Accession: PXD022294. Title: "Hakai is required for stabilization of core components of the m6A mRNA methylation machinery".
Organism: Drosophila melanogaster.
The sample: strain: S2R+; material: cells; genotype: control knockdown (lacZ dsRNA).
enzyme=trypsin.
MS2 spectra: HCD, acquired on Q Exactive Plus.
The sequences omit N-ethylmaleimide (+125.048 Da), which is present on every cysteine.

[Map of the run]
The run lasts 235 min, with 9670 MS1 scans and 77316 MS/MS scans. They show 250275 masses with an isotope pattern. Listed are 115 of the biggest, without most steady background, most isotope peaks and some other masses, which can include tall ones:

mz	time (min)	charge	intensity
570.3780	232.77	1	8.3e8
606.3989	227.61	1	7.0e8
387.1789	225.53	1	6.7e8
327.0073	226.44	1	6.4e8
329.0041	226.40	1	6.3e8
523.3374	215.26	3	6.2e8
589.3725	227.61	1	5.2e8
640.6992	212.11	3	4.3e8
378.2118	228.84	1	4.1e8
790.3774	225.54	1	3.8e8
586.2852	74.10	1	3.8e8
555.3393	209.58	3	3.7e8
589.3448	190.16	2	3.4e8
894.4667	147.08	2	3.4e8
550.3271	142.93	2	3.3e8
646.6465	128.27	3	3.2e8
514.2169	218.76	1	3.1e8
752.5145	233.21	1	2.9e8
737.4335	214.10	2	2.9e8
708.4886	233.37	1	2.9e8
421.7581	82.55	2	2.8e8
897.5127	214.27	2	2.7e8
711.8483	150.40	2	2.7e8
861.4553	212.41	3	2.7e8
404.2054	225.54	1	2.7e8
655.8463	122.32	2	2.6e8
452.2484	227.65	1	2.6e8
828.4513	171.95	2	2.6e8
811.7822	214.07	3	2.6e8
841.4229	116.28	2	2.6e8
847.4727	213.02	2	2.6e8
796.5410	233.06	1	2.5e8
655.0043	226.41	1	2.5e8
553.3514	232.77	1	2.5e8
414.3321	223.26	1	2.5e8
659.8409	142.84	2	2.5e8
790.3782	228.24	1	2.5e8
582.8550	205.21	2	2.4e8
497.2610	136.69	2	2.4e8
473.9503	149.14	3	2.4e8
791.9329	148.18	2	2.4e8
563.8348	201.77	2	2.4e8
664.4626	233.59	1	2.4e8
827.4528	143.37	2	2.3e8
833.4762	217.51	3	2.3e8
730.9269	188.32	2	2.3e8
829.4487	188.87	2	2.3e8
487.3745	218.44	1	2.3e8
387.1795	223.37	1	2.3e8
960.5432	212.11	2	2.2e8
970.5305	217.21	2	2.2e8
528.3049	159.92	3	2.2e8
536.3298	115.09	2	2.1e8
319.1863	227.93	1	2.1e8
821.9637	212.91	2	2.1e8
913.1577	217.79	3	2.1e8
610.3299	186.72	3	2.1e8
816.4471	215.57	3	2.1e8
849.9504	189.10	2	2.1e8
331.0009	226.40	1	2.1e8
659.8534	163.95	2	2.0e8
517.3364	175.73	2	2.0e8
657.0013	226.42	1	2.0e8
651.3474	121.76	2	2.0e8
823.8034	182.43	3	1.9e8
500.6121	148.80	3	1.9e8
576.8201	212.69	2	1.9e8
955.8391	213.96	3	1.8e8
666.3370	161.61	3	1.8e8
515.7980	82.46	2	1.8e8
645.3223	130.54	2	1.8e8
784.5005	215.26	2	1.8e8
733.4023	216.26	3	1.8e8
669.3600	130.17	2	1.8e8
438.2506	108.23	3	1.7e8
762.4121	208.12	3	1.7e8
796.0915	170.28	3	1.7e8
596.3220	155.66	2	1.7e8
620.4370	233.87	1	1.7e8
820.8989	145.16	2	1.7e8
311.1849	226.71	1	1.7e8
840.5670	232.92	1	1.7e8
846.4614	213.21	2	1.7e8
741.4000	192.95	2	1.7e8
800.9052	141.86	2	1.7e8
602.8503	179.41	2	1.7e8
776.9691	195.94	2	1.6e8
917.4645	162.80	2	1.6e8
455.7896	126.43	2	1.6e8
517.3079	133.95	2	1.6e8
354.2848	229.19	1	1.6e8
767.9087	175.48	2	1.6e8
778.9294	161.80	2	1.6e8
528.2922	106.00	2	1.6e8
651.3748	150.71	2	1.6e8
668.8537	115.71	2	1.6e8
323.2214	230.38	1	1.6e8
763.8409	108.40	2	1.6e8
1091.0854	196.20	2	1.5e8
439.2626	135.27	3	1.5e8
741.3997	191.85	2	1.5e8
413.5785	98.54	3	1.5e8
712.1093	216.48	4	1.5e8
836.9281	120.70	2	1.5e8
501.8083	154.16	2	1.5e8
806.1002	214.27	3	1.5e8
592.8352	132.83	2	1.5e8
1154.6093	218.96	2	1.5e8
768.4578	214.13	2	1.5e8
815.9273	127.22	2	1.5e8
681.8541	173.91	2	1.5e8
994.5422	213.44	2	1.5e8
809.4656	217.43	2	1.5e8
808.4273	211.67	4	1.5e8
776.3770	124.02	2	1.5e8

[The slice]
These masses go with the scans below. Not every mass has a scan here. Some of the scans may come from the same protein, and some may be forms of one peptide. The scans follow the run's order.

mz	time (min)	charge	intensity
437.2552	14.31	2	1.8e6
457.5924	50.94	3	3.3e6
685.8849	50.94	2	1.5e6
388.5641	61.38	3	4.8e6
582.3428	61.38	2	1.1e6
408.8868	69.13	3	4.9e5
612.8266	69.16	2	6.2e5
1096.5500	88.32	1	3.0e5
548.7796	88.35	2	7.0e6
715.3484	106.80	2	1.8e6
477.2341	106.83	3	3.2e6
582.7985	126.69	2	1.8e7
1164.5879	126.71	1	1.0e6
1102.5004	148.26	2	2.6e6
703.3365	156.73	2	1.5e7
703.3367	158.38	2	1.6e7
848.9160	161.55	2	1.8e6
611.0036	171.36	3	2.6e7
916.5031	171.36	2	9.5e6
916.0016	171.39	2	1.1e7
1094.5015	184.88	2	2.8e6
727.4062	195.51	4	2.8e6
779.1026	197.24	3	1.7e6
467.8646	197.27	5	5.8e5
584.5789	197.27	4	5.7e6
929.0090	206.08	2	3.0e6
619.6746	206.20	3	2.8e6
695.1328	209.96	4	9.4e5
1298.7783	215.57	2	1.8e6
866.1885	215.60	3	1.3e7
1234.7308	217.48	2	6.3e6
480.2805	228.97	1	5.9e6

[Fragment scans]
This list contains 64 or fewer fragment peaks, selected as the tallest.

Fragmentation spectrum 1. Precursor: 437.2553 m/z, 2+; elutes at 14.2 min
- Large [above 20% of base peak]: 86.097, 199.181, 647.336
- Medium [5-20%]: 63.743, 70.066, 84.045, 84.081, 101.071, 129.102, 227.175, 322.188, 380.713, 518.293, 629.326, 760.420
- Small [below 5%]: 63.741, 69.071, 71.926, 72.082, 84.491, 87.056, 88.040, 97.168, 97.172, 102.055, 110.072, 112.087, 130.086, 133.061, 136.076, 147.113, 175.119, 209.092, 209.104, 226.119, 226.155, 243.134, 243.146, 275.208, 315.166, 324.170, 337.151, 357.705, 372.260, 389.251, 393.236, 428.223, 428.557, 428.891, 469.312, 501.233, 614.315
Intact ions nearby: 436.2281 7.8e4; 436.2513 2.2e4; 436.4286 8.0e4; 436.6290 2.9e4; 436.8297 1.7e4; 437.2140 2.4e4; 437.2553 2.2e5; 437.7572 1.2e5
Best hit: ILEENKK
Confidence in the match: probable, 95%
Protein: Leucine-rich PPR motif-containing protein, mitochondrial (bsf, Q9VJ86)
Marked peaks: 84.045 = immonium E-H2O, 84.081 = immonium K-NH3, 86.097 = immonium L/I, 87.056 = immonium N, 102.055 = immonium E, 129.102 = y1-H2O, 130.086 = y1-NH3, 147.113 = y1, 199.181 = a2, 227.175 = b2, 243.134 = int. LE, 243.146 = int. NK, 275.208 = y2, 315.166 = y5-H2O++, 324.170 = y5++, 380.713 = y6++, 389.251 = y3, 501.233 = int. EENK, 518.293 = y4, 629.326 = y5-H2O, 647.336 = y5, 760.420 = y6

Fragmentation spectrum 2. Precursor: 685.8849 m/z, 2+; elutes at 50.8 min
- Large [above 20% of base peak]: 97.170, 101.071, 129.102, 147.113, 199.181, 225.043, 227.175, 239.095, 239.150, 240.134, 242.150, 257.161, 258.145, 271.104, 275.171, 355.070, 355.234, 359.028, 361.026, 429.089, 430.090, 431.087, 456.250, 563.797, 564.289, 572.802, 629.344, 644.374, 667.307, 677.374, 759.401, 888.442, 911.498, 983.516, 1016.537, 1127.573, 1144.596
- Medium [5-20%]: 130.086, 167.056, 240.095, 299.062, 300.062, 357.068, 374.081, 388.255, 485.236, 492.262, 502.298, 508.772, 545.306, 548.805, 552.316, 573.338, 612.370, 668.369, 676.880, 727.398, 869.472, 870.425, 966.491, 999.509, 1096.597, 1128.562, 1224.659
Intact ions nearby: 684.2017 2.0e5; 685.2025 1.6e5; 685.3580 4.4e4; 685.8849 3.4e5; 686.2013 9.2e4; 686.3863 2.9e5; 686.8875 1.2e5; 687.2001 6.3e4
Best hit: LIQKEDAANLQK
Confidence in the match: confident, 99%
Protein: Leucine-rich PPR motif-containing protein, mitochondrial (bsf, Q9VJ86)
Marked peaks: 101.071 = immonium Q, 129.102 = y1-H2O, 130.086 = y1-NH3, 147.113 = y1, 199.181 = a2, 227.175 = b2, 242.150 = int. IQ, 257.161 = y2-H2O, 258.145 = y2-NH3, 275.171 = y2, 355.234 = b3, 388.255 = y3, 492.262 = b9++, 502.298 = y4, 508.772 = y9++, 548.805 = b10++, 563.797 = y10-H2O++, 564.289 = y10-NH3++, 572.802 = y10++, 573.338 = y5, 612.370 = b5, 629.344 = y11++, 644.374 = y6, 676.880 = p-H2O++, 677.374 = p-NH3++, 727.398 = b6, 759.401 = y7, 869.472 = b8, 870.425 = y8-H2O, 888.442 = y8, 966.491 = b9-NH3, 983.516 = b9, 999.509 = y9-NH3, 1016.537 = y9, 1096.597 = b10, 1127.573 = y10-NH3, 1144.596 = y10, 1224.659 = b11

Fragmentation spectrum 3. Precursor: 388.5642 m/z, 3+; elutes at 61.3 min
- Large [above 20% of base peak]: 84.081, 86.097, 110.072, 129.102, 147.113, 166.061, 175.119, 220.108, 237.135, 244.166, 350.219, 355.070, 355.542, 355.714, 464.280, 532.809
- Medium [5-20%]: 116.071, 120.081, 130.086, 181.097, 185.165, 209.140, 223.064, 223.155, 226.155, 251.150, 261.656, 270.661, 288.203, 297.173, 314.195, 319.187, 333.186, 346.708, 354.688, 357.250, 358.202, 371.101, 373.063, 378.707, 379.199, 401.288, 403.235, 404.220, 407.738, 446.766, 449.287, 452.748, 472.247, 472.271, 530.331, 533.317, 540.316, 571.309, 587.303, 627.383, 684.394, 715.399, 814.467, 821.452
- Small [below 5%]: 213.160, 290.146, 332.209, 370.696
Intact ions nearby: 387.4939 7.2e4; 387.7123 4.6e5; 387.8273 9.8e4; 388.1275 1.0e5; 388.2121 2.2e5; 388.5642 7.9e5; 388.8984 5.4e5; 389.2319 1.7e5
Best hit: VHLVKDDIPK
Confidence in the match: confident, 99%
Protein: Leucine-rich PPR motif-containing protein, mitochondrial (bsf, Q9VJ86)
Marked peaks: 84.081 = immonium K-NH3, 86.097 = immonium L/I, 110.072 = immonium H, 129.102 = y1-H2O, 130.086 = y1-NH3, 147.113 = y1, 209.140 = a2, 226.155 = y2-H2O, 237.135 = b2, 244.166 = y2, 332.209 = b3-H2O, 346.708 = b6++, 350.219 = b3, 355.542 = y9+++, 357.250 = y3, 358.202 = y6++, 404.220 = b7++, 407.738 = y7++, 449.287 = b4, 464.280 = y8++, 532.809 = y9++, 587.303 = y5, 715.399 = y6, 814.467 = y7

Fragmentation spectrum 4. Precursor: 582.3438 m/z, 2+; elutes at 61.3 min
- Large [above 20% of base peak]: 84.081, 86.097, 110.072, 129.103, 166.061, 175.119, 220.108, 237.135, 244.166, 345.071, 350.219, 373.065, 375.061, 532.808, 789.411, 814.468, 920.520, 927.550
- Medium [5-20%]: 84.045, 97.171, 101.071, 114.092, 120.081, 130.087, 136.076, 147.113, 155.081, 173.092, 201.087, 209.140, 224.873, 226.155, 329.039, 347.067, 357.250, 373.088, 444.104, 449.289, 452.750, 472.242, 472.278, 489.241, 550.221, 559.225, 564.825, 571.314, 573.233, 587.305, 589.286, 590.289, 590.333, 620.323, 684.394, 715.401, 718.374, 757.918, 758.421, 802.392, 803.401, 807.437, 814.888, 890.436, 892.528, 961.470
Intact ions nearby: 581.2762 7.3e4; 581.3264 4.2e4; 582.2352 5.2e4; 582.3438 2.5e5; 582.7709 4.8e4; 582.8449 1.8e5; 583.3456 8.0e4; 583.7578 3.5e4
The same neutral mass as scan 3, in a different charge state and at about the same time. The peaks in common include that scan's b4, y1, y2, y3, y5, y6, y7 and y9++.
Best hit: VHLVKDDIPK
Confidence in the match: confident, 99%
Protein: Leucine-rich PPR motif-containing protein, mitochondrial (bsf, Q9VJ86)
Marked peaks: 84.081 = immonium K-NH3, 86.097 = immonium L/I, 110.072 = immonium H, 129.103 = y1-H2O, 130.087 = y1-NH3, 147.113 = y1, 209.140 = a2, 226.155 = y2-H2O, 237.135 = b2, 244.166 = y2, 350.219 = b3, 357.250 = y3, 449.289 = b4, 472.242 = int. KDDI, 472.278 = y4, 532.808 = y9++, 587.305 = y5, 715.401 = y6, 807.437 = b7, 814.468 = y7, 892.528 = a8, 920.520 = b8, 927.550 = y8

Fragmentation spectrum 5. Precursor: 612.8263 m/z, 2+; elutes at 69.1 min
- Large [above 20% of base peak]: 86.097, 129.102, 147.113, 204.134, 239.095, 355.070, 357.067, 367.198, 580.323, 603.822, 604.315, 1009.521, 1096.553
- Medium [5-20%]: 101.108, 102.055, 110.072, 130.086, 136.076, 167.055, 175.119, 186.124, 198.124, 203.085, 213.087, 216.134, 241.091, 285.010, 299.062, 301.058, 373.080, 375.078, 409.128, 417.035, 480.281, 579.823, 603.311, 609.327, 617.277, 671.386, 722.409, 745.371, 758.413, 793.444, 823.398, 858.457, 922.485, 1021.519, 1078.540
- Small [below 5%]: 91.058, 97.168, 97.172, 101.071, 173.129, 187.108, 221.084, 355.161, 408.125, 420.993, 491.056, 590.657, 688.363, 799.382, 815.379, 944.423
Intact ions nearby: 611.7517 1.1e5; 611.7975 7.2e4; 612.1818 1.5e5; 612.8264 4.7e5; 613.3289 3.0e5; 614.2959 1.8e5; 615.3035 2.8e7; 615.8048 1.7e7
Best hit: KSSEALEIYGK
Confidence in the match: confident, 99%
Protein: Leucine-rich PPR motif-containing protein, mitochondrial (bsf, Q9VJ86)
Marked peaks: 86.097 = immonium L/I, 101.108 = a1, 102.055 = immonium E, 129.102 = y1-H2O, 130.086 = y1-NH3, 136.076 = immonium Y, 147.113 = y1, 186.124 = y2-H2O, 187.108 = y2-NH3, 198.124 = b2-H2O, 204.134 = y2, 216.134 = b2, 367.198 = y3, 480.281 = y4, 603.822 = p-H2O++, 604.315 = p-NH3++, 609.327 = y5, 722.409 = y6, 745.371 = b7, 793.444 = y7, 858.457 = b8, 922.485 = y8, 1009.521 = y9, 1021.519 = b9, 1078.540 = b10, 1096.553 = y10

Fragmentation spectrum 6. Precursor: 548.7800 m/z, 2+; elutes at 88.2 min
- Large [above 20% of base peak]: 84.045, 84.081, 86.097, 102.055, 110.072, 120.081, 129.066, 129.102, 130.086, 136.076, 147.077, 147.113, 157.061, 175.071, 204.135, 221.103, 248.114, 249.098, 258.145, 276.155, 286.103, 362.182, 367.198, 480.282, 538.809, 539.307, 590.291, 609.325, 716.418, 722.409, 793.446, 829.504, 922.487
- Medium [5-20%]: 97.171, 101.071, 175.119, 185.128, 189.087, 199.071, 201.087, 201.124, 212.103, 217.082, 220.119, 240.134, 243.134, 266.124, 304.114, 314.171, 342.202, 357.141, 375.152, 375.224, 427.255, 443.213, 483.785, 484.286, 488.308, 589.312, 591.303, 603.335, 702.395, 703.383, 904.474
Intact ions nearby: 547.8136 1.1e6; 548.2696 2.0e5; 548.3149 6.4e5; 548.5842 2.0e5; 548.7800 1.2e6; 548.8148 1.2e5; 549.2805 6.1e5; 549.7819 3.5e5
Against scan 5, the neutral mass is about 128.09 Da lighter. Shared peaks include that scan's y1, y2, y3, y4, y5, y6, y7 and y8.
Best hit: SSEALEIYGK
Confidence in the match: confident, 99%
Protein: Leucine-rich PPR motif-containing protein, mitochondrial (bsf, Q9VJ86)
Marked peaks: 84.045 = immonium E-H2O, 84.081 = immonium K-NH3, 86.097 = immonium L/I, 102.055 = immonium E, 129.102 = y1-H2O, 130.086 = y1-NH3, 136.076 = immonium Y, 147.077 = a2, 147.113 = y1, 157.061 = b2-H2O, 175.071 = b2, 185.128 = int. AL, 189.087 = int. SE-CO, 199.071 = int. SE-H2O, 201.087 = int. EA, 204.135 = y2, 217.082 = int. SE, 243.134 = int. LE, 286.103 = b3-H2O, 304.114 = b3, 314.171 = int. EAL, 357.141 = b4-H2O, 367.198 = y3, 375.152 = b4, 427.255 = int. ALEI, 443.213 = int. EALE, 480.282 = y4, 609.325 = y5, 722.409 = y6, 793.446 = y7, 904.474 = y8-H2O, 922.487 = y8
Further peaks fit a co-eluting peptide: QHIIDIVEK (2+, m/z 547.81): 266.124 = b2, 276.155 = y2, 375.224 = y3, 488.308 = y4, 603.335 = y5, 716.418 = y6, 829.504 = y7

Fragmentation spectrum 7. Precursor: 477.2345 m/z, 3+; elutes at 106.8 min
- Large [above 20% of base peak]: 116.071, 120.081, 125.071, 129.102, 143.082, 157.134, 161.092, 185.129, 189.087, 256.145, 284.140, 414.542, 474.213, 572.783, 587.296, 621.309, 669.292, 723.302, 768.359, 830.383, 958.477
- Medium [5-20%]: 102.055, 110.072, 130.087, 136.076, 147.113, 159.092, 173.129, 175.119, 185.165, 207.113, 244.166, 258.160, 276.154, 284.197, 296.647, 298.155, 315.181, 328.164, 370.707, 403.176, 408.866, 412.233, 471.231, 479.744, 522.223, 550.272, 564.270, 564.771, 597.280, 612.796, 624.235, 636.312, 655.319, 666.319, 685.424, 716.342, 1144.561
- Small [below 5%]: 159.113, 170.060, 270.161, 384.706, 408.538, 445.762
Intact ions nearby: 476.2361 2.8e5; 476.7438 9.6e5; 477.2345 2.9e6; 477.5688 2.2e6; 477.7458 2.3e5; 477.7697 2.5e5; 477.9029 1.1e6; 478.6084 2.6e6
Best hit: STPWKNELACR
Confidence in the match: confident, 99%
Protein: Leucine-rich PPR motif-containing protein, mitochondrial (bsf, Q9VJ86)
Marked peaks: 102.055 = immonium E, 159.092 = immonium W, 161.092 = a2, 175.119 = y1, 189.087 = b2, 403.176 = y2, 412.233 = int. PWK, 414.542 = y9+++, 471.231 = p-H2O+++, 474.213 = y3, 479.744 = y7++, 564.270 = y8-NH3++, 564.771 = y8-NH3++ M+1, 572.783 = y8++, 587.296 = y4, 612.796 = y9-NH3++, 621.309 = y9++, 655.319 = int. PWKNE, 716.342 = y5, 830.383 = y6, 958.477 = y7, 1144.561 = y8

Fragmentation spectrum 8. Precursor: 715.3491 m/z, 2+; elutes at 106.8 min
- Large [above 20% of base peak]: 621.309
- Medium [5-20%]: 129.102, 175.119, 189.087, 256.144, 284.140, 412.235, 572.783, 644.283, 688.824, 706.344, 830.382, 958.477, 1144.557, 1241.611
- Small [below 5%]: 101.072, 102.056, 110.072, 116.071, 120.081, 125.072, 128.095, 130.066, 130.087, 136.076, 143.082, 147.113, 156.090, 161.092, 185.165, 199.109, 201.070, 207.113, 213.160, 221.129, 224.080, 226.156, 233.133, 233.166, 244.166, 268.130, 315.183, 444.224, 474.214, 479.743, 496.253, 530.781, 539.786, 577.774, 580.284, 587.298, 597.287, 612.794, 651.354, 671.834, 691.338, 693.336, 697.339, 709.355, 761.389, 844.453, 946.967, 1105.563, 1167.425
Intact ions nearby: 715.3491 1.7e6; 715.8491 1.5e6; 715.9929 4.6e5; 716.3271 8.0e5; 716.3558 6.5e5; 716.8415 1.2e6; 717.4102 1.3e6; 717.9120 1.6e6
The same neutral mass as scan 7, in a different charge state and at about the same time. The peaks in common include scan 7's y3, y4, y6, y7, y7++, y8, y8++ and y9++.
Best hit: STPWKNELACR
Confidence in the match: confident, 99%
Protein: Leucine-rich PPR motif-containing protein, mitochondrial (bsf, Q9VJ86)
Marked peaks: 102.056 = immonium E, 161.092 = a2, 175.119 = y1, 189.087 = b2, 199.109 = int. TP, 256.144 = int. PW-CO, 268.130 = b3-H2O, 284.140 = int. PW, 315.183 = int. WK, 412.235 = int. PWK, 474.214 = y3, 479.743 = y7++, 572.783 = y8++, 587.298 = y4, 612.794 = y9-NH3++, 621.309 = y9++, 671.834 = y10++, 706.344 = p-H2O++, 830.382 = y6, 958.477 = y7, 1144.557 = y8, 1241.611 = y9

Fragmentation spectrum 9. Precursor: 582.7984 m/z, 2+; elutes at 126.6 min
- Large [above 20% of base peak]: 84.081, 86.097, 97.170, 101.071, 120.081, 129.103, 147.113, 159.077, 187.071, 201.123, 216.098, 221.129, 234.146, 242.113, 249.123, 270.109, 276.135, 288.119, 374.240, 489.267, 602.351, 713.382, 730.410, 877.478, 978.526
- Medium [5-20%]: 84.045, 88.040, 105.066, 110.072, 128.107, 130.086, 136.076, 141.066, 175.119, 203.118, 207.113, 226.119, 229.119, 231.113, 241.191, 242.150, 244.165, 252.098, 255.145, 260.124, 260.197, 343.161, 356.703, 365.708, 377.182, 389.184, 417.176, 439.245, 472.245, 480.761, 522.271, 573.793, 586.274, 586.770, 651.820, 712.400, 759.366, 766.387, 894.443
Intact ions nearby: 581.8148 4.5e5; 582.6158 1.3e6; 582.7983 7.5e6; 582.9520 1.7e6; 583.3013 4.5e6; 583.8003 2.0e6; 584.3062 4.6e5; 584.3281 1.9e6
Best hit: DATFQLDNLK
Confidence in the match: confident, 99%
Protein: Leucine-rich PPR motif-containing protein, mitochondrial (bsf, Q9VJ86)
Marked peaks: 84.045 = immonium Q-NH3, 84.081 = immonium K-NH3, 86.097 = immonium L/I, 88.040 = a1, 101.071 = immonium Q, 120.081 = immonium F, 129.103 = y1-H2O, 130.086 = y1-NH3, 147.113 = y1, 159.077 = a2, 187.071 = b2, 201.123 = int. LD-CO, 221.129 = int. TF-CO, 229.119 = int. LD, 231.113 = int. TF-H2O, 242.150 = int. QL, 249.123 = int. TF, 260.124 = a3, 260.197 = y2, 270.109 = b3-H2O, 276.135 = int. FQ, 288.119 = b3, 343.161 = int. LDN, 356.703 = y6-H2O++, 365.708 = y6++, 374.240 = y3, 377.182 = int. TFQ, 417.176 = b4-H2O, 439.245 = y7++, 472.245 = y4-NH3, 480.761 = y8-H2O++, 489.267 = y4, 573.793 = p-H2O++, 602.351 = y5, 712.400 = y6-H2O, 713.382 = y6-NH3, 730.410 = y6, 877.478 = y7, 978.526 = y8

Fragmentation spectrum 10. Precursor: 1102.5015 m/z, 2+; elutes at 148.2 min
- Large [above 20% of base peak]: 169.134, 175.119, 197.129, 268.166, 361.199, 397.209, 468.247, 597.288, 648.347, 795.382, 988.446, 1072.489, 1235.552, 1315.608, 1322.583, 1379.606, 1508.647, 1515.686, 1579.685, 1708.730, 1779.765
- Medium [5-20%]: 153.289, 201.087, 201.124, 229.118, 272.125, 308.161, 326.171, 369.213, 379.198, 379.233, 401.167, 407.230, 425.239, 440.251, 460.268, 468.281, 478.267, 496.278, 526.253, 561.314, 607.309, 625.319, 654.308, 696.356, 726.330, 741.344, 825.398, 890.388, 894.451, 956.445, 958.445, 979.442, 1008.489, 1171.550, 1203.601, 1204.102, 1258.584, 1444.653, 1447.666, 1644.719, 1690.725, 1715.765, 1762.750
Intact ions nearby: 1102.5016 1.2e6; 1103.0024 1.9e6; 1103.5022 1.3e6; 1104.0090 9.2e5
Best hit: EVPVAEAEGSYNYM(+15.99)STVWR
Confidence in the match: confident, 99%
Protein: Leucine-rich PPR motif-containing protein, mitochondrial (bsf, Q9VJ86)
Marked peaks: 169.134 = int. VP-CO, 175.119 = y1, 197.129 = int. VP, 201.087 = int. AE, 201.124 = a2, 229.118 = b2, 268.166 = int. PVA, 272.125 = int. AEA, 308.161 = b3-H2O, 326.171 = b3, 361.199 = y2, 397.209 = int. PVAE, 401.167 = int. AEAE, 407.230 = b4-H2O, 425.239 = b4, 460.268 = y3, 468.247 = int. PVAEA, 468.281 = a5, 478.267 = b5-H2O, 496.278 = b5, 561.314 = y4, 597.288 = int. PVAEAE, 607.309 = b6-H2O, 625.319 = b6, 648.347 = y5, 696.356 = b7, 795.382 = y6, 825.398 = b8, 890.388 = y15++, 894.451 = y7-CH4SO, 956.445 = y17-CH4SO++, 958.445 = y7, 979.442 = y17-H2O++, 988.446 = y17++, 1008.489 = y8-CH4SO, 1072.489 = y8, 1171.550 = y9-CH4SO, 1235.552 = y9, 1258.584 = y10-CH4SO, 1315.608 = y11-CH4SO, 1322.583 = y10, 1379.606 = y11, 1444.653 = y12-CH4SO, 1508.647 = y12, 1515.686 = y13-CH4SO, 1579.685 = y13, 1644.719 = y14-CH4SO, 1690.725 = y14-H2O, 1708.730 = y14, 1715.765 = y15-CH4SO, 1762.750 = y15-NH3, 1779.765 = y15

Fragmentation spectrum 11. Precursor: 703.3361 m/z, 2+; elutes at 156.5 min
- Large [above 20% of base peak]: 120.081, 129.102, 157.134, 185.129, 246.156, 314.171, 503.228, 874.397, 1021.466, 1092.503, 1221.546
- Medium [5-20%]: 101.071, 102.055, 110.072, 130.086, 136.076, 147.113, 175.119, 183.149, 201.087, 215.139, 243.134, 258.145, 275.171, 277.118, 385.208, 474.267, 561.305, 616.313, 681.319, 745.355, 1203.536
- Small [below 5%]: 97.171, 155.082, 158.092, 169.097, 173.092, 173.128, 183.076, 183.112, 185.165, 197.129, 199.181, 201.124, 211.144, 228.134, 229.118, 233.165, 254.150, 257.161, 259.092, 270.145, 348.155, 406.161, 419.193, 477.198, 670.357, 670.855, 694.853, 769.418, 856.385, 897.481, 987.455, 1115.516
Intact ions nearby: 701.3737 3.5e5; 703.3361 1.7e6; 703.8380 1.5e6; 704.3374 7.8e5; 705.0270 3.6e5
Best hit: AIEAFEEICQK
Confidence in the match: confident, 99%
Protein: Leucine-rich PPR motif-containing protein, mitochondrial (bsf, Q9VJ86)
Marked peaks: 101.071 = immonium Q, 102.055 = immonium E, 120.081 = immonium F, 129.102 = y1-H2O, 130.086 = y1-NH3, 147.113 = y1, 157.134 = a2, 173.092 = int. EA-CO, 183.076 = int. EA-H2O, 185.129 = b2, 201.087 = int. EA, 215.139 = int. IE-CO, 243.134 = int. IE, 257.161 = y2-H2O, 258.145 = y2-NH3, 259.092 = int. EE, 275.171 = y2, 277.118 = int. FE, 314.171 = b3, 348.155 = int. EAF, 385.208 = b4, 406.161 = int. FEE, 477.198 = int. EAFE, 503.228 = y3, 616.313 = y4, 745.355 = y5, 856.385 = y6-H2O, 874.397 = y6, 1021.466 = y7, 1092.503 = y8, 1203.536 = y9-H2O, 1221.546 = y9

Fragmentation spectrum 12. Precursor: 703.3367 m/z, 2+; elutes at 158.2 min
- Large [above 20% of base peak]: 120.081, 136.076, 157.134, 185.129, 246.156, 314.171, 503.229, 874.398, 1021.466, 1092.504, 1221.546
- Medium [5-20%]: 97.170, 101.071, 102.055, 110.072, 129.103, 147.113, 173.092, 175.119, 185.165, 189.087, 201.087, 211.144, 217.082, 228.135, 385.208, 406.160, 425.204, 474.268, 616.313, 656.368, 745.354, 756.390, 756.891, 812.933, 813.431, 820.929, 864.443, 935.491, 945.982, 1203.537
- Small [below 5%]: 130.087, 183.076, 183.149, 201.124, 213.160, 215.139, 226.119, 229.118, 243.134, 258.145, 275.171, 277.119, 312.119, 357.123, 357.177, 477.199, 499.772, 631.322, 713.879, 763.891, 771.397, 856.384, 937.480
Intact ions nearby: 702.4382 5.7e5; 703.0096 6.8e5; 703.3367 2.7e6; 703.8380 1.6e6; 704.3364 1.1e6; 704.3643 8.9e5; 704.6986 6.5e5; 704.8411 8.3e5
The same precursor as scan 11, but 2 min later. The peaks in common include scan 11's y2, y3, y4, y5, y6, y7, y8 and y9.
Best hit: AIEAFEEICQK
Confidence in the match: confident, 99%
Protein: Leucine-rich PPR motif-containing protein, mitochondrial (bsf, Q9VJ86)
Marked peaks: 101.071 = immonium Q, 102.055 = immonium E, 120.081 = immonium F, 129.103 = y1-H2O, 130.087 = y1-NH3, 147.113 = y1, 157.134 = a2, 173.092 = int. EA-CO, 183.076 = int. EA-H2O, 185.129 = b2, 201.087 = int. EA, 215.139 = int. IE-CO, 243.134 = int. IE, 258.145 = y2-NH3, 275.171 = y2, 277.119 = int. FE, 314.171 = b3, 357.123 = int. CQ, 385.208 = b4, 406.160 = int. FEE, 477.199 = int. EAFE, 503.229 = y3, 616.313 = y4, 745.354 = y5, 856.384 = y6-H2O, 874.398 = y6, 1021.466 = y7, 1092.504 = y8, 1203.537 = y9-H2O, 1221.546 = y9

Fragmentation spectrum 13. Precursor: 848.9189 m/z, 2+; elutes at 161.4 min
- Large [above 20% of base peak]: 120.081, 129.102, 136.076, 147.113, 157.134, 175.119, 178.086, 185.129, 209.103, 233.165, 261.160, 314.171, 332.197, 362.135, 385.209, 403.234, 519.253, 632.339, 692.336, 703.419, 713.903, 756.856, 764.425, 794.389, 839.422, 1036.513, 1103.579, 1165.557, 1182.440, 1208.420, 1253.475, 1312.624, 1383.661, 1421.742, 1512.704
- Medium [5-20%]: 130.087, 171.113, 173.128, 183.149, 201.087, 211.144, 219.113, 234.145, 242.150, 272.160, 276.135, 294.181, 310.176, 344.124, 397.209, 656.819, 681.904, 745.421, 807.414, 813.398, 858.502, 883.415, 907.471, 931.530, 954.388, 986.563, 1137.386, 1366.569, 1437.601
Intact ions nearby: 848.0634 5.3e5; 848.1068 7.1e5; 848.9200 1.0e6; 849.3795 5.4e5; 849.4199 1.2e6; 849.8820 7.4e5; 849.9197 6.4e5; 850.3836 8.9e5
Relative to scan 12, the neutral mass is about 291.16 Da heavier. Recurring here: that scan's b2, b3, b4 and y1. Shifted by that mass: scan 12's y3 to 794.389 (y5 here), y4 to 907.471 (y6 here), y5 to 1036.513 (y7 here), y6 to 1165.557 (y8 here), y7 to 1312.624 (y9 here).
Best hit: AIEAFEEICQKYK
Confidence in the match: confident, 99%
Protein: Leucine-rich PPR motif-containing protein, mitochondrial (bsf, Q9VJ86)
Marked peaks: 120.081 = immonium F, 129.102 = y1-H2O, 130.087 = y1-NH3, 136.076 = immonium Y, 147.113 = y1, 157.134 = a2, 185.129 = b2, 201.087 = int. EA, 219.113 = int. AF, 310.176 = y2, 314.171 = b3, 385.209 = b4, 656.819 = y9++, 692.336 = y10++, 756.856 = y11++, 794.389 = y5, 813.398 = y12++, 907.471 = y6, 1036.513 = y7, 1165.557 = y8, 1312.624 = y9, 1383.661 = y10, 1512.704 = y11
Further peaks fit a co-eluting peptide: FQSSNFQLLISQER (2+, m/z 848.94): 175.119 = y1, 276.135 = b2, 519.253 = y4, 632.339 = y5, 745.421 = y6, 858.502 = y7, 986.563 = y8, 1421.742 = y12

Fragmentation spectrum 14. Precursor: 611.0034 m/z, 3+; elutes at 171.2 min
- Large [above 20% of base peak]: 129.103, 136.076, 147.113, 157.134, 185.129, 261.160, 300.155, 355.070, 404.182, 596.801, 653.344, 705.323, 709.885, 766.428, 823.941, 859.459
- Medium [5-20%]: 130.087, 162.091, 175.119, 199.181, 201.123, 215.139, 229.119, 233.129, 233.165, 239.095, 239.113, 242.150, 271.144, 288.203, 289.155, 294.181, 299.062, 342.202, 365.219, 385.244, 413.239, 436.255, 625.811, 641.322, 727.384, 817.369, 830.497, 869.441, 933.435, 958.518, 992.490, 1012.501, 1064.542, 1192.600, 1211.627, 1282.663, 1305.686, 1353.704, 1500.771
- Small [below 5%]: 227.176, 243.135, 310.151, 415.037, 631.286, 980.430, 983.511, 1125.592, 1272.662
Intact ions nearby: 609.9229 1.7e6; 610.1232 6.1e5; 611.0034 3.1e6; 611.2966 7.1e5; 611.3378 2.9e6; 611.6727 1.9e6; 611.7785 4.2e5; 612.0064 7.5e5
Best hit: LADLLLQEERVDAAFK
Confidence in the match: confident, 99%
Protein: Leucine-rich PPR motif-containing protein, mitochondrial (bsf, Q9VJ86)
Marked peaks: 129.103 = y1-H2O, 130.087 = y1-NH3, 147.113 = y1, 157.134 = a2, 185.129 = b2, 199.181 = int. LL-CO, 201.123 = int. DL-CO, 227.176 = int. LL, 229.119 = int. DL, 242.150 = int. LQ, 294.181 = y2, 300.155 = b3, 342.202 = int. DLL, 365.219 = y3, 385.244 = a4, 413.239 = b4, 436.255 = y4, 596.801 = y10++, 653.344 = y11++, 709.885 = y12++, 766.428 = y13++, 823.941 = y14++, 859.459 = y15++, 1064.542 = y9, 1192.600 = y10, 1305.686 = y11

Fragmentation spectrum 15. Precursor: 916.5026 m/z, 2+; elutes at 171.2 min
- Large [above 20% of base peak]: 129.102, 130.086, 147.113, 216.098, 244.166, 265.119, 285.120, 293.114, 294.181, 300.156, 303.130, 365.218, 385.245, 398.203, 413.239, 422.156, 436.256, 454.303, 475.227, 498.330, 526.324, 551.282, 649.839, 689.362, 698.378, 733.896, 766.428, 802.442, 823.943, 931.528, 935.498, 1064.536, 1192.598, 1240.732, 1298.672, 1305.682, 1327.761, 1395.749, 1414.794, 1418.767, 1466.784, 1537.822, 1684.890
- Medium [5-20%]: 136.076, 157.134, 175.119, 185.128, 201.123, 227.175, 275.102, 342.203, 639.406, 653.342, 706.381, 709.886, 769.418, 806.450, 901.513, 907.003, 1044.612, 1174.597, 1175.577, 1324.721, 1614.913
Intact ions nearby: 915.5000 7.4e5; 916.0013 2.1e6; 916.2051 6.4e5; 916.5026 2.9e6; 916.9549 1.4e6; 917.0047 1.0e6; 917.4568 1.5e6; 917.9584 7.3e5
Best hit: LADLLLQEERVDAAFK with an M+1 precursor
Confidence in the match: confident, 99%
Protein: Leucine-rich PPR motif-containing protein, mitochondrial (bsf, Q9VJ86)
Marked peaks: 129.102 = y1-H2O, 130.086 = y1-NH3, 147.113 = y1, 157.134 = a2, 185.128 = b2, 227.175 = int. LL, 294.181 = y2, 300.156 = b3, 342.203 = int. DLL, 365.218 = y3, 385.245 = a4, 413.239 = b4, 436.256 = y4, 498.330 = a5, 526.324 = b5, 551.282 = y5, 639.406 = b6, 653.342 = y11++, 698.378 = b12++, 709.886 = y12++, 733.896 = b13++, 766.428 = y13++, 769.418 = b14++, 806.450 = y7, 823.943 = y14++, 907.003 = p-H2O++, 935.498 = y8, 1064.536 = y9, 1175.577 = y10-NH3, 1192.598 = y10, 1305.682 = y11, 1395.749 = b12, 1418.767 = y12, 1466.784 = b13, 1537.822 = b14, 1684.890 = b15

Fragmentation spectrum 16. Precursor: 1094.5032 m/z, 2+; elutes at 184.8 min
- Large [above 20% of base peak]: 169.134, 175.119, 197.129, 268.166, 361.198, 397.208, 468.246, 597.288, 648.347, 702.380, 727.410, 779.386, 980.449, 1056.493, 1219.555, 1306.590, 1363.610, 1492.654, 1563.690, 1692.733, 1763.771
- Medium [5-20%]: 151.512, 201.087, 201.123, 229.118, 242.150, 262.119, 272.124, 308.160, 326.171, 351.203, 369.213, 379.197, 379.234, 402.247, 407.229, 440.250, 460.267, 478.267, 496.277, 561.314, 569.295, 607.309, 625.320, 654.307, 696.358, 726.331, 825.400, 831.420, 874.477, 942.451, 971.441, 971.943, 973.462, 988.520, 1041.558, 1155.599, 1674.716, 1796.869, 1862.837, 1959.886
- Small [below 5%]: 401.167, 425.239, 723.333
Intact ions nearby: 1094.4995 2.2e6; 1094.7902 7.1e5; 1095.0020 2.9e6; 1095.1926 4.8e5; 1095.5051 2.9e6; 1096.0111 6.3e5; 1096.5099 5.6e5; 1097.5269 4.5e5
Compared with scan 10, the neutral mass is about 16.00 Da lighter. The peaks in common include scan 10's b6, b7, b8, y1, y2, y3, y4 and y5. Moved by the same mass: that scan's y6 to 779.386, y7 to 942.451, y8 to 1056.493, y9 to 1219.555, y10 to 1306.590.
Best hit: EVPVAEAEGSYNYMSTVWR
Confidence in the match: confident, 99%
Protein: Leucine-rich PPR motif-containing protein, mitochondrial (bsf, Q9VJ86)
Marked peaks: 169.134 = int. VP-CO, 175.119 = y1, 197.129 = int. VP, 201.087 = int. AE, 201.123 = a2, 229.118 = b2, 268.166 = int. PVA, 272.124 = int. AEA, 308.160 = b3-H2O, 326.171 = b3, 361.198 = y2, 397.208 = int. PVAE, 401.167 = int. AEAE, 407.229 = b4-H2O, 425.239 = b4, 460.267 = y3, 468.246 = int. PVAEA, 478.267 = b5-H2O, 496.277 = b5, 561.314 = y4, 597.288 = int. PVAEAE, 607.309 = b6-H2O, 625.320 = b6, 648.347 = y5, 696.358 = b7, 779.386 = y6, 825.400 = b8, 942.451 = y7, 971.441 = y17-H2O++, 971.943 = y17-NH3++, 980.449 = y17++, 1056.493 = y8, 1219.555 = y9, 1306.590 = y10, 1363.610 = y11, 1492.654 = y12, 1563.690 = y13, 1674.716 = y14-H2O, 1692.733 = y14, 1763.771 = y15, 1862.837 = y16, 1959.886 = y17

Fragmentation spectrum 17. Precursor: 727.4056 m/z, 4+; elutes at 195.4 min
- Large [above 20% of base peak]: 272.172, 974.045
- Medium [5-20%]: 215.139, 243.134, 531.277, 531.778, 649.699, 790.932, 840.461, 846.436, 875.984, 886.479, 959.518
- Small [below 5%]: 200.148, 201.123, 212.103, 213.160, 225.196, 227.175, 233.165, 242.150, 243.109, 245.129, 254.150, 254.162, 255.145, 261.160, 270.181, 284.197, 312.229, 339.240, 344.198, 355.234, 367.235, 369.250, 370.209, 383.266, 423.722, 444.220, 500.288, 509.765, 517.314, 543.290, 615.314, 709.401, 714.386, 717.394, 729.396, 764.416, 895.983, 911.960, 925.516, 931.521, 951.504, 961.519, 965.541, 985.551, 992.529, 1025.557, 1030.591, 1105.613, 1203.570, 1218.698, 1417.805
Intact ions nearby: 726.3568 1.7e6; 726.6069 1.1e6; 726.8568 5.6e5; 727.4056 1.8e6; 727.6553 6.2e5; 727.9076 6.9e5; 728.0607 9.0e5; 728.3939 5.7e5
Best hit: LEAEKFQIPVGIYAQLIDLNTHHKK with an M+1 precursor
Confidence in the match: confident, 99%
Protein: Leucine-rich PPR motif-containing protein, mitochondrial (bsf, Q9VJ86)
Marked peaks: 215.139 = a2, 243.134 = b2, 254.150 = int. PVG, 270.181 = int. VGI, 355.234 = int. QLI, 367.235 = int. IPVG, 423.722 = b7++, 517.314 = int. KFQI, 649.699 = y17+++, 709.401 = y12++, 764.416 = y6, 790.932 = y13++, 846.436 = b7, 875.984 = y15++, 925.516 = y16++, 931.521 = a8, 959.518 = b8, 965.541 = y17-NH3++, 974.045 = y17++, 992.529 = y8, 1030.591 = y18++, 1105.613 = y9, 1218.698 = y10, 1417.805 = y12

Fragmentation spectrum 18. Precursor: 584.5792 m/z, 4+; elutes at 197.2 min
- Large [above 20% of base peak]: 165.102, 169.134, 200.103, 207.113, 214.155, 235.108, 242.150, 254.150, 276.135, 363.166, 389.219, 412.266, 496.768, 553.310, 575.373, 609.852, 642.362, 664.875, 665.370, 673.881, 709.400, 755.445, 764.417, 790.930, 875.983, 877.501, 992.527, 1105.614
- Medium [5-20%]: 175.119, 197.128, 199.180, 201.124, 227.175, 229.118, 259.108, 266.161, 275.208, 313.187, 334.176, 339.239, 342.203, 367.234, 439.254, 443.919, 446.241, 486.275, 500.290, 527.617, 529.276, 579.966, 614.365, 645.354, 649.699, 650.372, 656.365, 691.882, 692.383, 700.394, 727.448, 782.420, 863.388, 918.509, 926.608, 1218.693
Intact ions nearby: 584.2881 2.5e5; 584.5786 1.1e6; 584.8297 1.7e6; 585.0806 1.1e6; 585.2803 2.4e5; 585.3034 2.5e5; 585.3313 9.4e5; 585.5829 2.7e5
Best hit: FQIPVGIYAQLIDLNTHHKK
Confidence in the match: confident, 99%
Protein: Leucine-rich PPR motif-containing protein, mitochondrial (bsf, Q9VJ86)
Marked peaks: 169.134 = int. PV-CO, 197.128 = int. PV, 199.180 = int. LI-CO, 200.103 = int. AQ, 201.124 = int. ID-CO, 207.113 = int. YA-CO, 214.155 = int. QI-CO, 227.175 = int. LI, 229.118 = int. ID, 235.108 = int. YA, 242.150 = int. QI, 254.150 = int. PVG, 259.108 = b2-NH3, 266.161 = int. HK, 275.208 = y2, 276.135 = b2, 313.187 = int. AQL, 334.176 = int. GIY, 342.203 = int. LID, 363.166 = int. YAQ, 367.234 = int. IPVG, 389.219 = b3, 412.266 = y3, 439.254 = y7++, 486.275 = b4, 496.768 = y8++, 553.310 = y9++, 609.852 = y10++, 614.365 = a6, 642.362 = b6, 649.699 = y17+++, 650.372 = y5, 664.875 = y11-H2O++, 665.370 = y11-NH3++, 673.881 = y11++, 700.394 = y12-H2O++, 709.400 = y12++, 727.448 = a7, 755.445 = b7, 764.417 = y6, 782.420 = y13-NH3++, 790.930 = y13++, 875.983 = y15++, 877.501 = y7, 918.509 = b8, 992.527 = y8, 1105.614 = y9, 1218.693 = y10

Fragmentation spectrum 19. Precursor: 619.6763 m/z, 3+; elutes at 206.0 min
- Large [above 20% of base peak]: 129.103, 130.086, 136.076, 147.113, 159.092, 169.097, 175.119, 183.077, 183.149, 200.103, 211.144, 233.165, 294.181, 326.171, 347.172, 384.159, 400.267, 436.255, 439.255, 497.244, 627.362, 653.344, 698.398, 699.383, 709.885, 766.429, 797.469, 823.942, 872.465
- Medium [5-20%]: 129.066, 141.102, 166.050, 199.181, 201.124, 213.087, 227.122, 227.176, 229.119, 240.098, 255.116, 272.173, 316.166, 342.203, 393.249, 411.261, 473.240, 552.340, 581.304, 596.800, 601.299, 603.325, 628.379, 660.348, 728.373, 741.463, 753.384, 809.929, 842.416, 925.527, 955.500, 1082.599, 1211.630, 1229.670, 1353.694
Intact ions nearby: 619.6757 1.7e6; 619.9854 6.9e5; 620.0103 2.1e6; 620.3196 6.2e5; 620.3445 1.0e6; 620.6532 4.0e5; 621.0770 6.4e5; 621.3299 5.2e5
Relative to scan 14, the neutral mass is about 26.02 Da heavier. The peaks in common include that scan's y1, y2, y4, y10++, y11++, y12++, y13++ and y14++. Moved by the same mass: that scan's b2 to 211.144, b3 to 326.171, b4 to 439.255.
Best hit: (+26.02)-LADLLLQEERVDAAFK
Confidence in the match: likely, 70%
Could also be: something else (unlikely, 30%)
Protein: Leucine-rich PPR motif-containing protein, mitochondrial (bsf, Q9VJ86), if the peptide is right
Marked peaks: 129.103 = y1-H2O, 130.086 = y1-NH3, 147.113 = y1, 183.149 = a2, 199.181 = int. LL-CO, 201.124 = int. DL-CO, 211.144 = b2, 227.176 = int. LL, 229.119 = int. DL, 294.181 = y2, 326.171 = b3, 342.203 = int. DLL, 411.261 = a4, 436.255 = y4, 439.255 = b4, 552.340 = b5, 596.800 = y10++, 653.344 = y11++, 709.885 = y12++, 766.429 = y13++, 823.942 = y14++

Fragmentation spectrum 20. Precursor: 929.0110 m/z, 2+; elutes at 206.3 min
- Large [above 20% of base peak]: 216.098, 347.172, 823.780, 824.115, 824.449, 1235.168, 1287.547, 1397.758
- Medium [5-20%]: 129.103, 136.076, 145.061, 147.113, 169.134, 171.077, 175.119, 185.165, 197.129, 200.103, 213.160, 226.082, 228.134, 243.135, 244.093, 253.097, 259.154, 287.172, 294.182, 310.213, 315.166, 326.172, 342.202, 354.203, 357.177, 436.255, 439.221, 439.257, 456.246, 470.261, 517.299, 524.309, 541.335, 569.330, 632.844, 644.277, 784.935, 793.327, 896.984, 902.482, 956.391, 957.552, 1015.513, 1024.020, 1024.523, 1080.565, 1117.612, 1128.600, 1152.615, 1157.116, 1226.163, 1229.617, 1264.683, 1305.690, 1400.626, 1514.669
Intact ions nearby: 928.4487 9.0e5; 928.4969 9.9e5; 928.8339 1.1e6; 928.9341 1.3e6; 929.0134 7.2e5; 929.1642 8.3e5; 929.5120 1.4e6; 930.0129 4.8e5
Best hit: (+26.02)-LADLLLQEERVDAAFK
Confidence in the match: possible, 40%
Could also be: something else (possible, 60%)
Protein: Leucine-rich PPR motif-containing protein, mitochondrial (bsf, Q9VJ86), if the peptide is right
Marked peaks: 129.103 = y1-H2O, 147.113 = y1, 294.182 = y2, 326.172 = b3, 436.255 = y4, 439.257 = b4, 1305.690 = y11

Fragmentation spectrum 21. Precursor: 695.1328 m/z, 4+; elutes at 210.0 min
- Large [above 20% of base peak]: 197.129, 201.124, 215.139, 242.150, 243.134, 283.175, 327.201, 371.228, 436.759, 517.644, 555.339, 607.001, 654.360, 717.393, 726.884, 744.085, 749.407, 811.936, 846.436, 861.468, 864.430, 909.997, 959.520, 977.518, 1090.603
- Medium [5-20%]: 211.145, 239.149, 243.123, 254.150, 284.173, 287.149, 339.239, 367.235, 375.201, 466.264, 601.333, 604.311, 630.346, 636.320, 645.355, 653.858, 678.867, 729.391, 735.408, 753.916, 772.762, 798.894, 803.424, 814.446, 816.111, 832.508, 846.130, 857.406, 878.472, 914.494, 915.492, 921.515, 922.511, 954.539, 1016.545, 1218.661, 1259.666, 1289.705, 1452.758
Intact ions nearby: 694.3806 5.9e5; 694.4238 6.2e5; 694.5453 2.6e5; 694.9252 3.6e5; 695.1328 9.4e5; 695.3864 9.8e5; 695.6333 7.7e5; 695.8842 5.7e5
Best hit: LEAEKFQIPVGIYAQLIDLNTHHK
Confidence in the match: confident, 99%
Protein: Leucine-rich PPR motif-containing protein, mitochondrial (bsf, Q9VJ86)
Marked peaks: 197.129 = int. PV, 211.145 = int. IP, 215.139 = a2, 242.150 = int. QI, 243.134 = b2, 254.150 = int. PVG, 284.173 = y2, 367.235 = int. IPVG, 601.333 = int. PVGIYA, 607.001 = y16+++, 636.320 = y5, 645.355 = y11++, 726.884 = y12++, 749.407 = y6, 803.424 = y14-NH3++, 811.936 = y14++, 846.436 = b7, 861.468 = y15++, 864.430 = y7, 909.997 = y16++, 959.520 = b8, 977.518 = y8, 1090.603 = y9, 1218.661 = y10, 1259.666 = y22-NH3++, 1289.705 = y11, 1452.758 = y12

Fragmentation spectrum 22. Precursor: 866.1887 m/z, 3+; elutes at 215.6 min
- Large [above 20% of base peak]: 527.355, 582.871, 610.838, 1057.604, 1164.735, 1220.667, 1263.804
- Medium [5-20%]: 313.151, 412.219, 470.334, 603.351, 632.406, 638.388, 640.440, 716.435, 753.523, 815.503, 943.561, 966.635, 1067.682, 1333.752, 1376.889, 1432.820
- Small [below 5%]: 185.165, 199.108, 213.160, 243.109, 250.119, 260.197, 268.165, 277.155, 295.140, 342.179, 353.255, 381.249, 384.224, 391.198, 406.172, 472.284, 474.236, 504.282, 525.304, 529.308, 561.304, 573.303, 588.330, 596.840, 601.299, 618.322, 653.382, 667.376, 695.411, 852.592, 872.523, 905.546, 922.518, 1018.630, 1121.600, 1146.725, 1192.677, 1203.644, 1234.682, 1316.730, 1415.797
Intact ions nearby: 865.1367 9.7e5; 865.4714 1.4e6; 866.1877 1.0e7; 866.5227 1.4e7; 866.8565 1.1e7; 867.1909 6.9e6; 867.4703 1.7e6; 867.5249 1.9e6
Best hit: KLFDVLVGANYIVPTNVLLGPLIK
Confidence in the match: confident, 99%
Protein: Leucine-rich PPR motif-containing protein, mitochondrial (bsf, Q9VJ86)
Marked peaks: 185.165 = int. VL-CO, 199.108 = int. PT, 213.160 = int. VL, 243.109 = int. GAN, 260.197 = y2, 268.165 = int. LGP, 277.155 = int. YI, 295.140 = int. PTN-H2O, 313.151 = int. PTN, 342.179 = int. VGAN, 381.249 = int. LLGP, 391.198 = int. NYI, 406.172 = int. GANY, 412.219 = int. VPTN, 470.334 = y4, 472.284 = b9++, 504.282 = b4, 525.304 = int. PTNVL, 527.355 = y5, 529.308 = b10++, 582.871 = y11++, 603.351 = b5, 610.838 = b11++, 632.406 = y12++, 638.388 = int. PTNVLL, 640.440 = y6, 667.376 = b12++, 716.435 = b6, 753.523 = y7, 815.503 = b7, 852.592 = y8, 872.523 = b8, 922.518 = b17++, 943.561 = b9, 966.635 = y9, 1057.604 = b10, 1067.682 = y10, 1146.725 = y11-H2O, 1164.735 = y11, 1192.677 = a11, 1203.644 = b11-NH3, 1220.667 = b11, 1263.804 = y12, 1316.730 = b12-NH3, 1333.752 = b12, 1376.889 = y13, 1415.797 = b13-NH3, 1432.820 = b13

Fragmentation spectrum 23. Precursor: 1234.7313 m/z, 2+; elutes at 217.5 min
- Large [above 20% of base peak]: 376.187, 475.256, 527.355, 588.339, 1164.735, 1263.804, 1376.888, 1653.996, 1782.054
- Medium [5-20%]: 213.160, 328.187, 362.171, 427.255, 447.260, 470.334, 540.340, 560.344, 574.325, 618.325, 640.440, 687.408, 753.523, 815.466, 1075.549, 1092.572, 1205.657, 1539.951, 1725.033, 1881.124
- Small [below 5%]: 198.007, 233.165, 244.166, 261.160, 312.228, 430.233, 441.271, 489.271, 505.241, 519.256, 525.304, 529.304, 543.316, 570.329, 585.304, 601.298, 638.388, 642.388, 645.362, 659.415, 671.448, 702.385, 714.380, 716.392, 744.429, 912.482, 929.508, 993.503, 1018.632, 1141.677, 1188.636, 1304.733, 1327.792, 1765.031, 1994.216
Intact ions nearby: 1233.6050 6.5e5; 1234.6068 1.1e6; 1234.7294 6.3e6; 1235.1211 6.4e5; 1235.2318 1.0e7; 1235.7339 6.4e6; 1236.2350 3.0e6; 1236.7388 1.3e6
Against scan 22, this peptide measures about 128.10 Da lighter. The peaks in common include scan 22's y4, y5, y6, y7, y11, y12 and y13. Shifted by that mass: scan 22's b4 to 376.187 (b3 here), b5 to 475.256 (b4 here), b6 to 588.339 (b5 here), b7 to 687.408 (b6 here), b8 to 744.429 (b7 here).
Best hit: LFDVLVGANYIVPTNVLLGPLIK
Confidence in the match: confident, 99%
Protein: Leucine-rich PPR motif-containing protein, mitochondrial (bsf, Q9VJ86)
Marked peaks: 213.160 = int. VL, 233.165 = a2, 261.160 = b2, 312.228 = int. VLV, 328.187 = int. DVL, 362.171 = int. FDV, 376.187 = b3, 427.255 = int. DVLV, 447.260 = a4, 470.334 = y4, 475.256 = b4, 525.304 = int. PTNVL, 527.355 = y5, 560.344 = a5, 570.329 = b5-H2O, 588.339 = b5, 638.388 = int. PTNVLL, 640.440 = y6, 659.415 = a6, 687.408 = b6, 744.429 = b7, 753.523 = y7, 815.466 = b8, 912.482 = b9-NH3, 929.508 = b9, 1075.549 = b10-NH3, 1092.572 = b10, 1164.735 = y11, 1188.636 = b11-NH3, 1205.657 = b11, 1263.804 = y12, 1304.733 = b12, 1376.888 = y13, 1539.951 = y14, 1653.996 = y15, 1725.033 = y16, 1765.031 = y17-NH3, 1782.054 = y17, 1881.124 = y18, 1994.216 = y19

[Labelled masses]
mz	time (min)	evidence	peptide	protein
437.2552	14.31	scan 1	ILEENKK	bsf
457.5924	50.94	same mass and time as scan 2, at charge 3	LIQKEDAANLQK	bsf
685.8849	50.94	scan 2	LIQKEDAANLQK	bsf
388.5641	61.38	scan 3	VHLVKDDIPK	bsf
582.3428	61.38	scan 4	VHLVKDDIPK	bsf
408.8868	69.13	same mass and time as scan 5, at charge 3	KSSEALEIYGK	bsf
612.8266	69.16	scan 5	KSSEALEIYGK	bsf
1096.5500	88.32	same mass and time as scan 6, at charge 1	SSEALEIYGK	bsf
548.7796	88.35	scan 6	SSEALEIYGK	bsf
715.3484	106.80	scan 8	STPWKNELACR	bsf
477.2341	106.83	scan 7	STPWKNELACR	bsf
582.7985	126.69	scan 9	DATFQLDNLK	bsf
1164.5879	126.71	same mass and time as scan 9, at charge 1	DATFQLDNLK	bsf
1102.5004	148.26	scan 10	EVPVAEAEGSYNYM(+15.99)STVWR	bsf
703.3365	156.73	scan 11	AIEAFEEICQK	bsf
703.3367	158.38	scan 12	AIEAFEEICQK	bsf
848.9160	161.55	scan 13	AIEAFEEICQKYK	bsf
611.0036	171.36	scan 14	LADLLLQEERVDAAFK	bsf
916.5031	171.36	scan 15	LADLLLQEERVDAAFK with an M+1 precursor	bsf
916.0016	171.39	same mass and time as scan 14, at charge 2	LADLLLQEERVDAAFK	bsf
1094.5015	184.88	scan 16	EVPVAEAEGSYNYMSTVWR	bsf
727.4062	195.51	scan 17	LEAEKFQIPVGIYAQLIDLNTHHKK with an M+1 precursor	bsf
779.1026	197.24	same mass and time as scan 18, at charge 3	FQIPVGIYAQLIDLNTHHKK	bsf
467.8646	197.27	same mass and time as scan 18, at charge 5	FQIPVGIYAQLIDLNTHHKK	bsf
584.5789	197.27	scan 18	FQIPVGIYAQLIDLNTHHKK	bsf
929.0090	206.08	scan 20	(+26.02)-LADLLLQEERVDAAFK (only a guess)	bsf, if the peptide is right
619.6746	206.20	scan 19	(+26.02)-LADLLLQEERVDAAFK (uncertain)	bsf, if the peptide is right
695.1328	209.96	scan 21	LEAEKFQIPVGIYAQLIDLNTHHK	bsf
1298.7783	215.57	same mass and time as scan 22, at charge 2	KLFDVLVGANYIVPTNVLLGPLIK	bsf
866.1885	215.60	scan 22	KLFDVLVGANYIVPTNVLLGPLIK	bsf
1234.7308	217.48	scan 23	LFDVLVGANYIVPTNVLLGPLIK	bsf
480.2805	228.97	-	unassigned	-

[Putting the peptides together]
- Scans 1, 2, 3, 4, 5, 6, 7, 8, 9, 10, 11, 12, 13, 14, 15, 16, 17, 18, 21, 22 and 23: 16 peptides of Leucine-rich PPR motif-containing protein, mitochondrial (bsf, Q9VJ86). These scans cover residues 701-735, 740-749, 753-794 and 810-879 of its 1412 residues. Scans 19 and 20 may belong here too.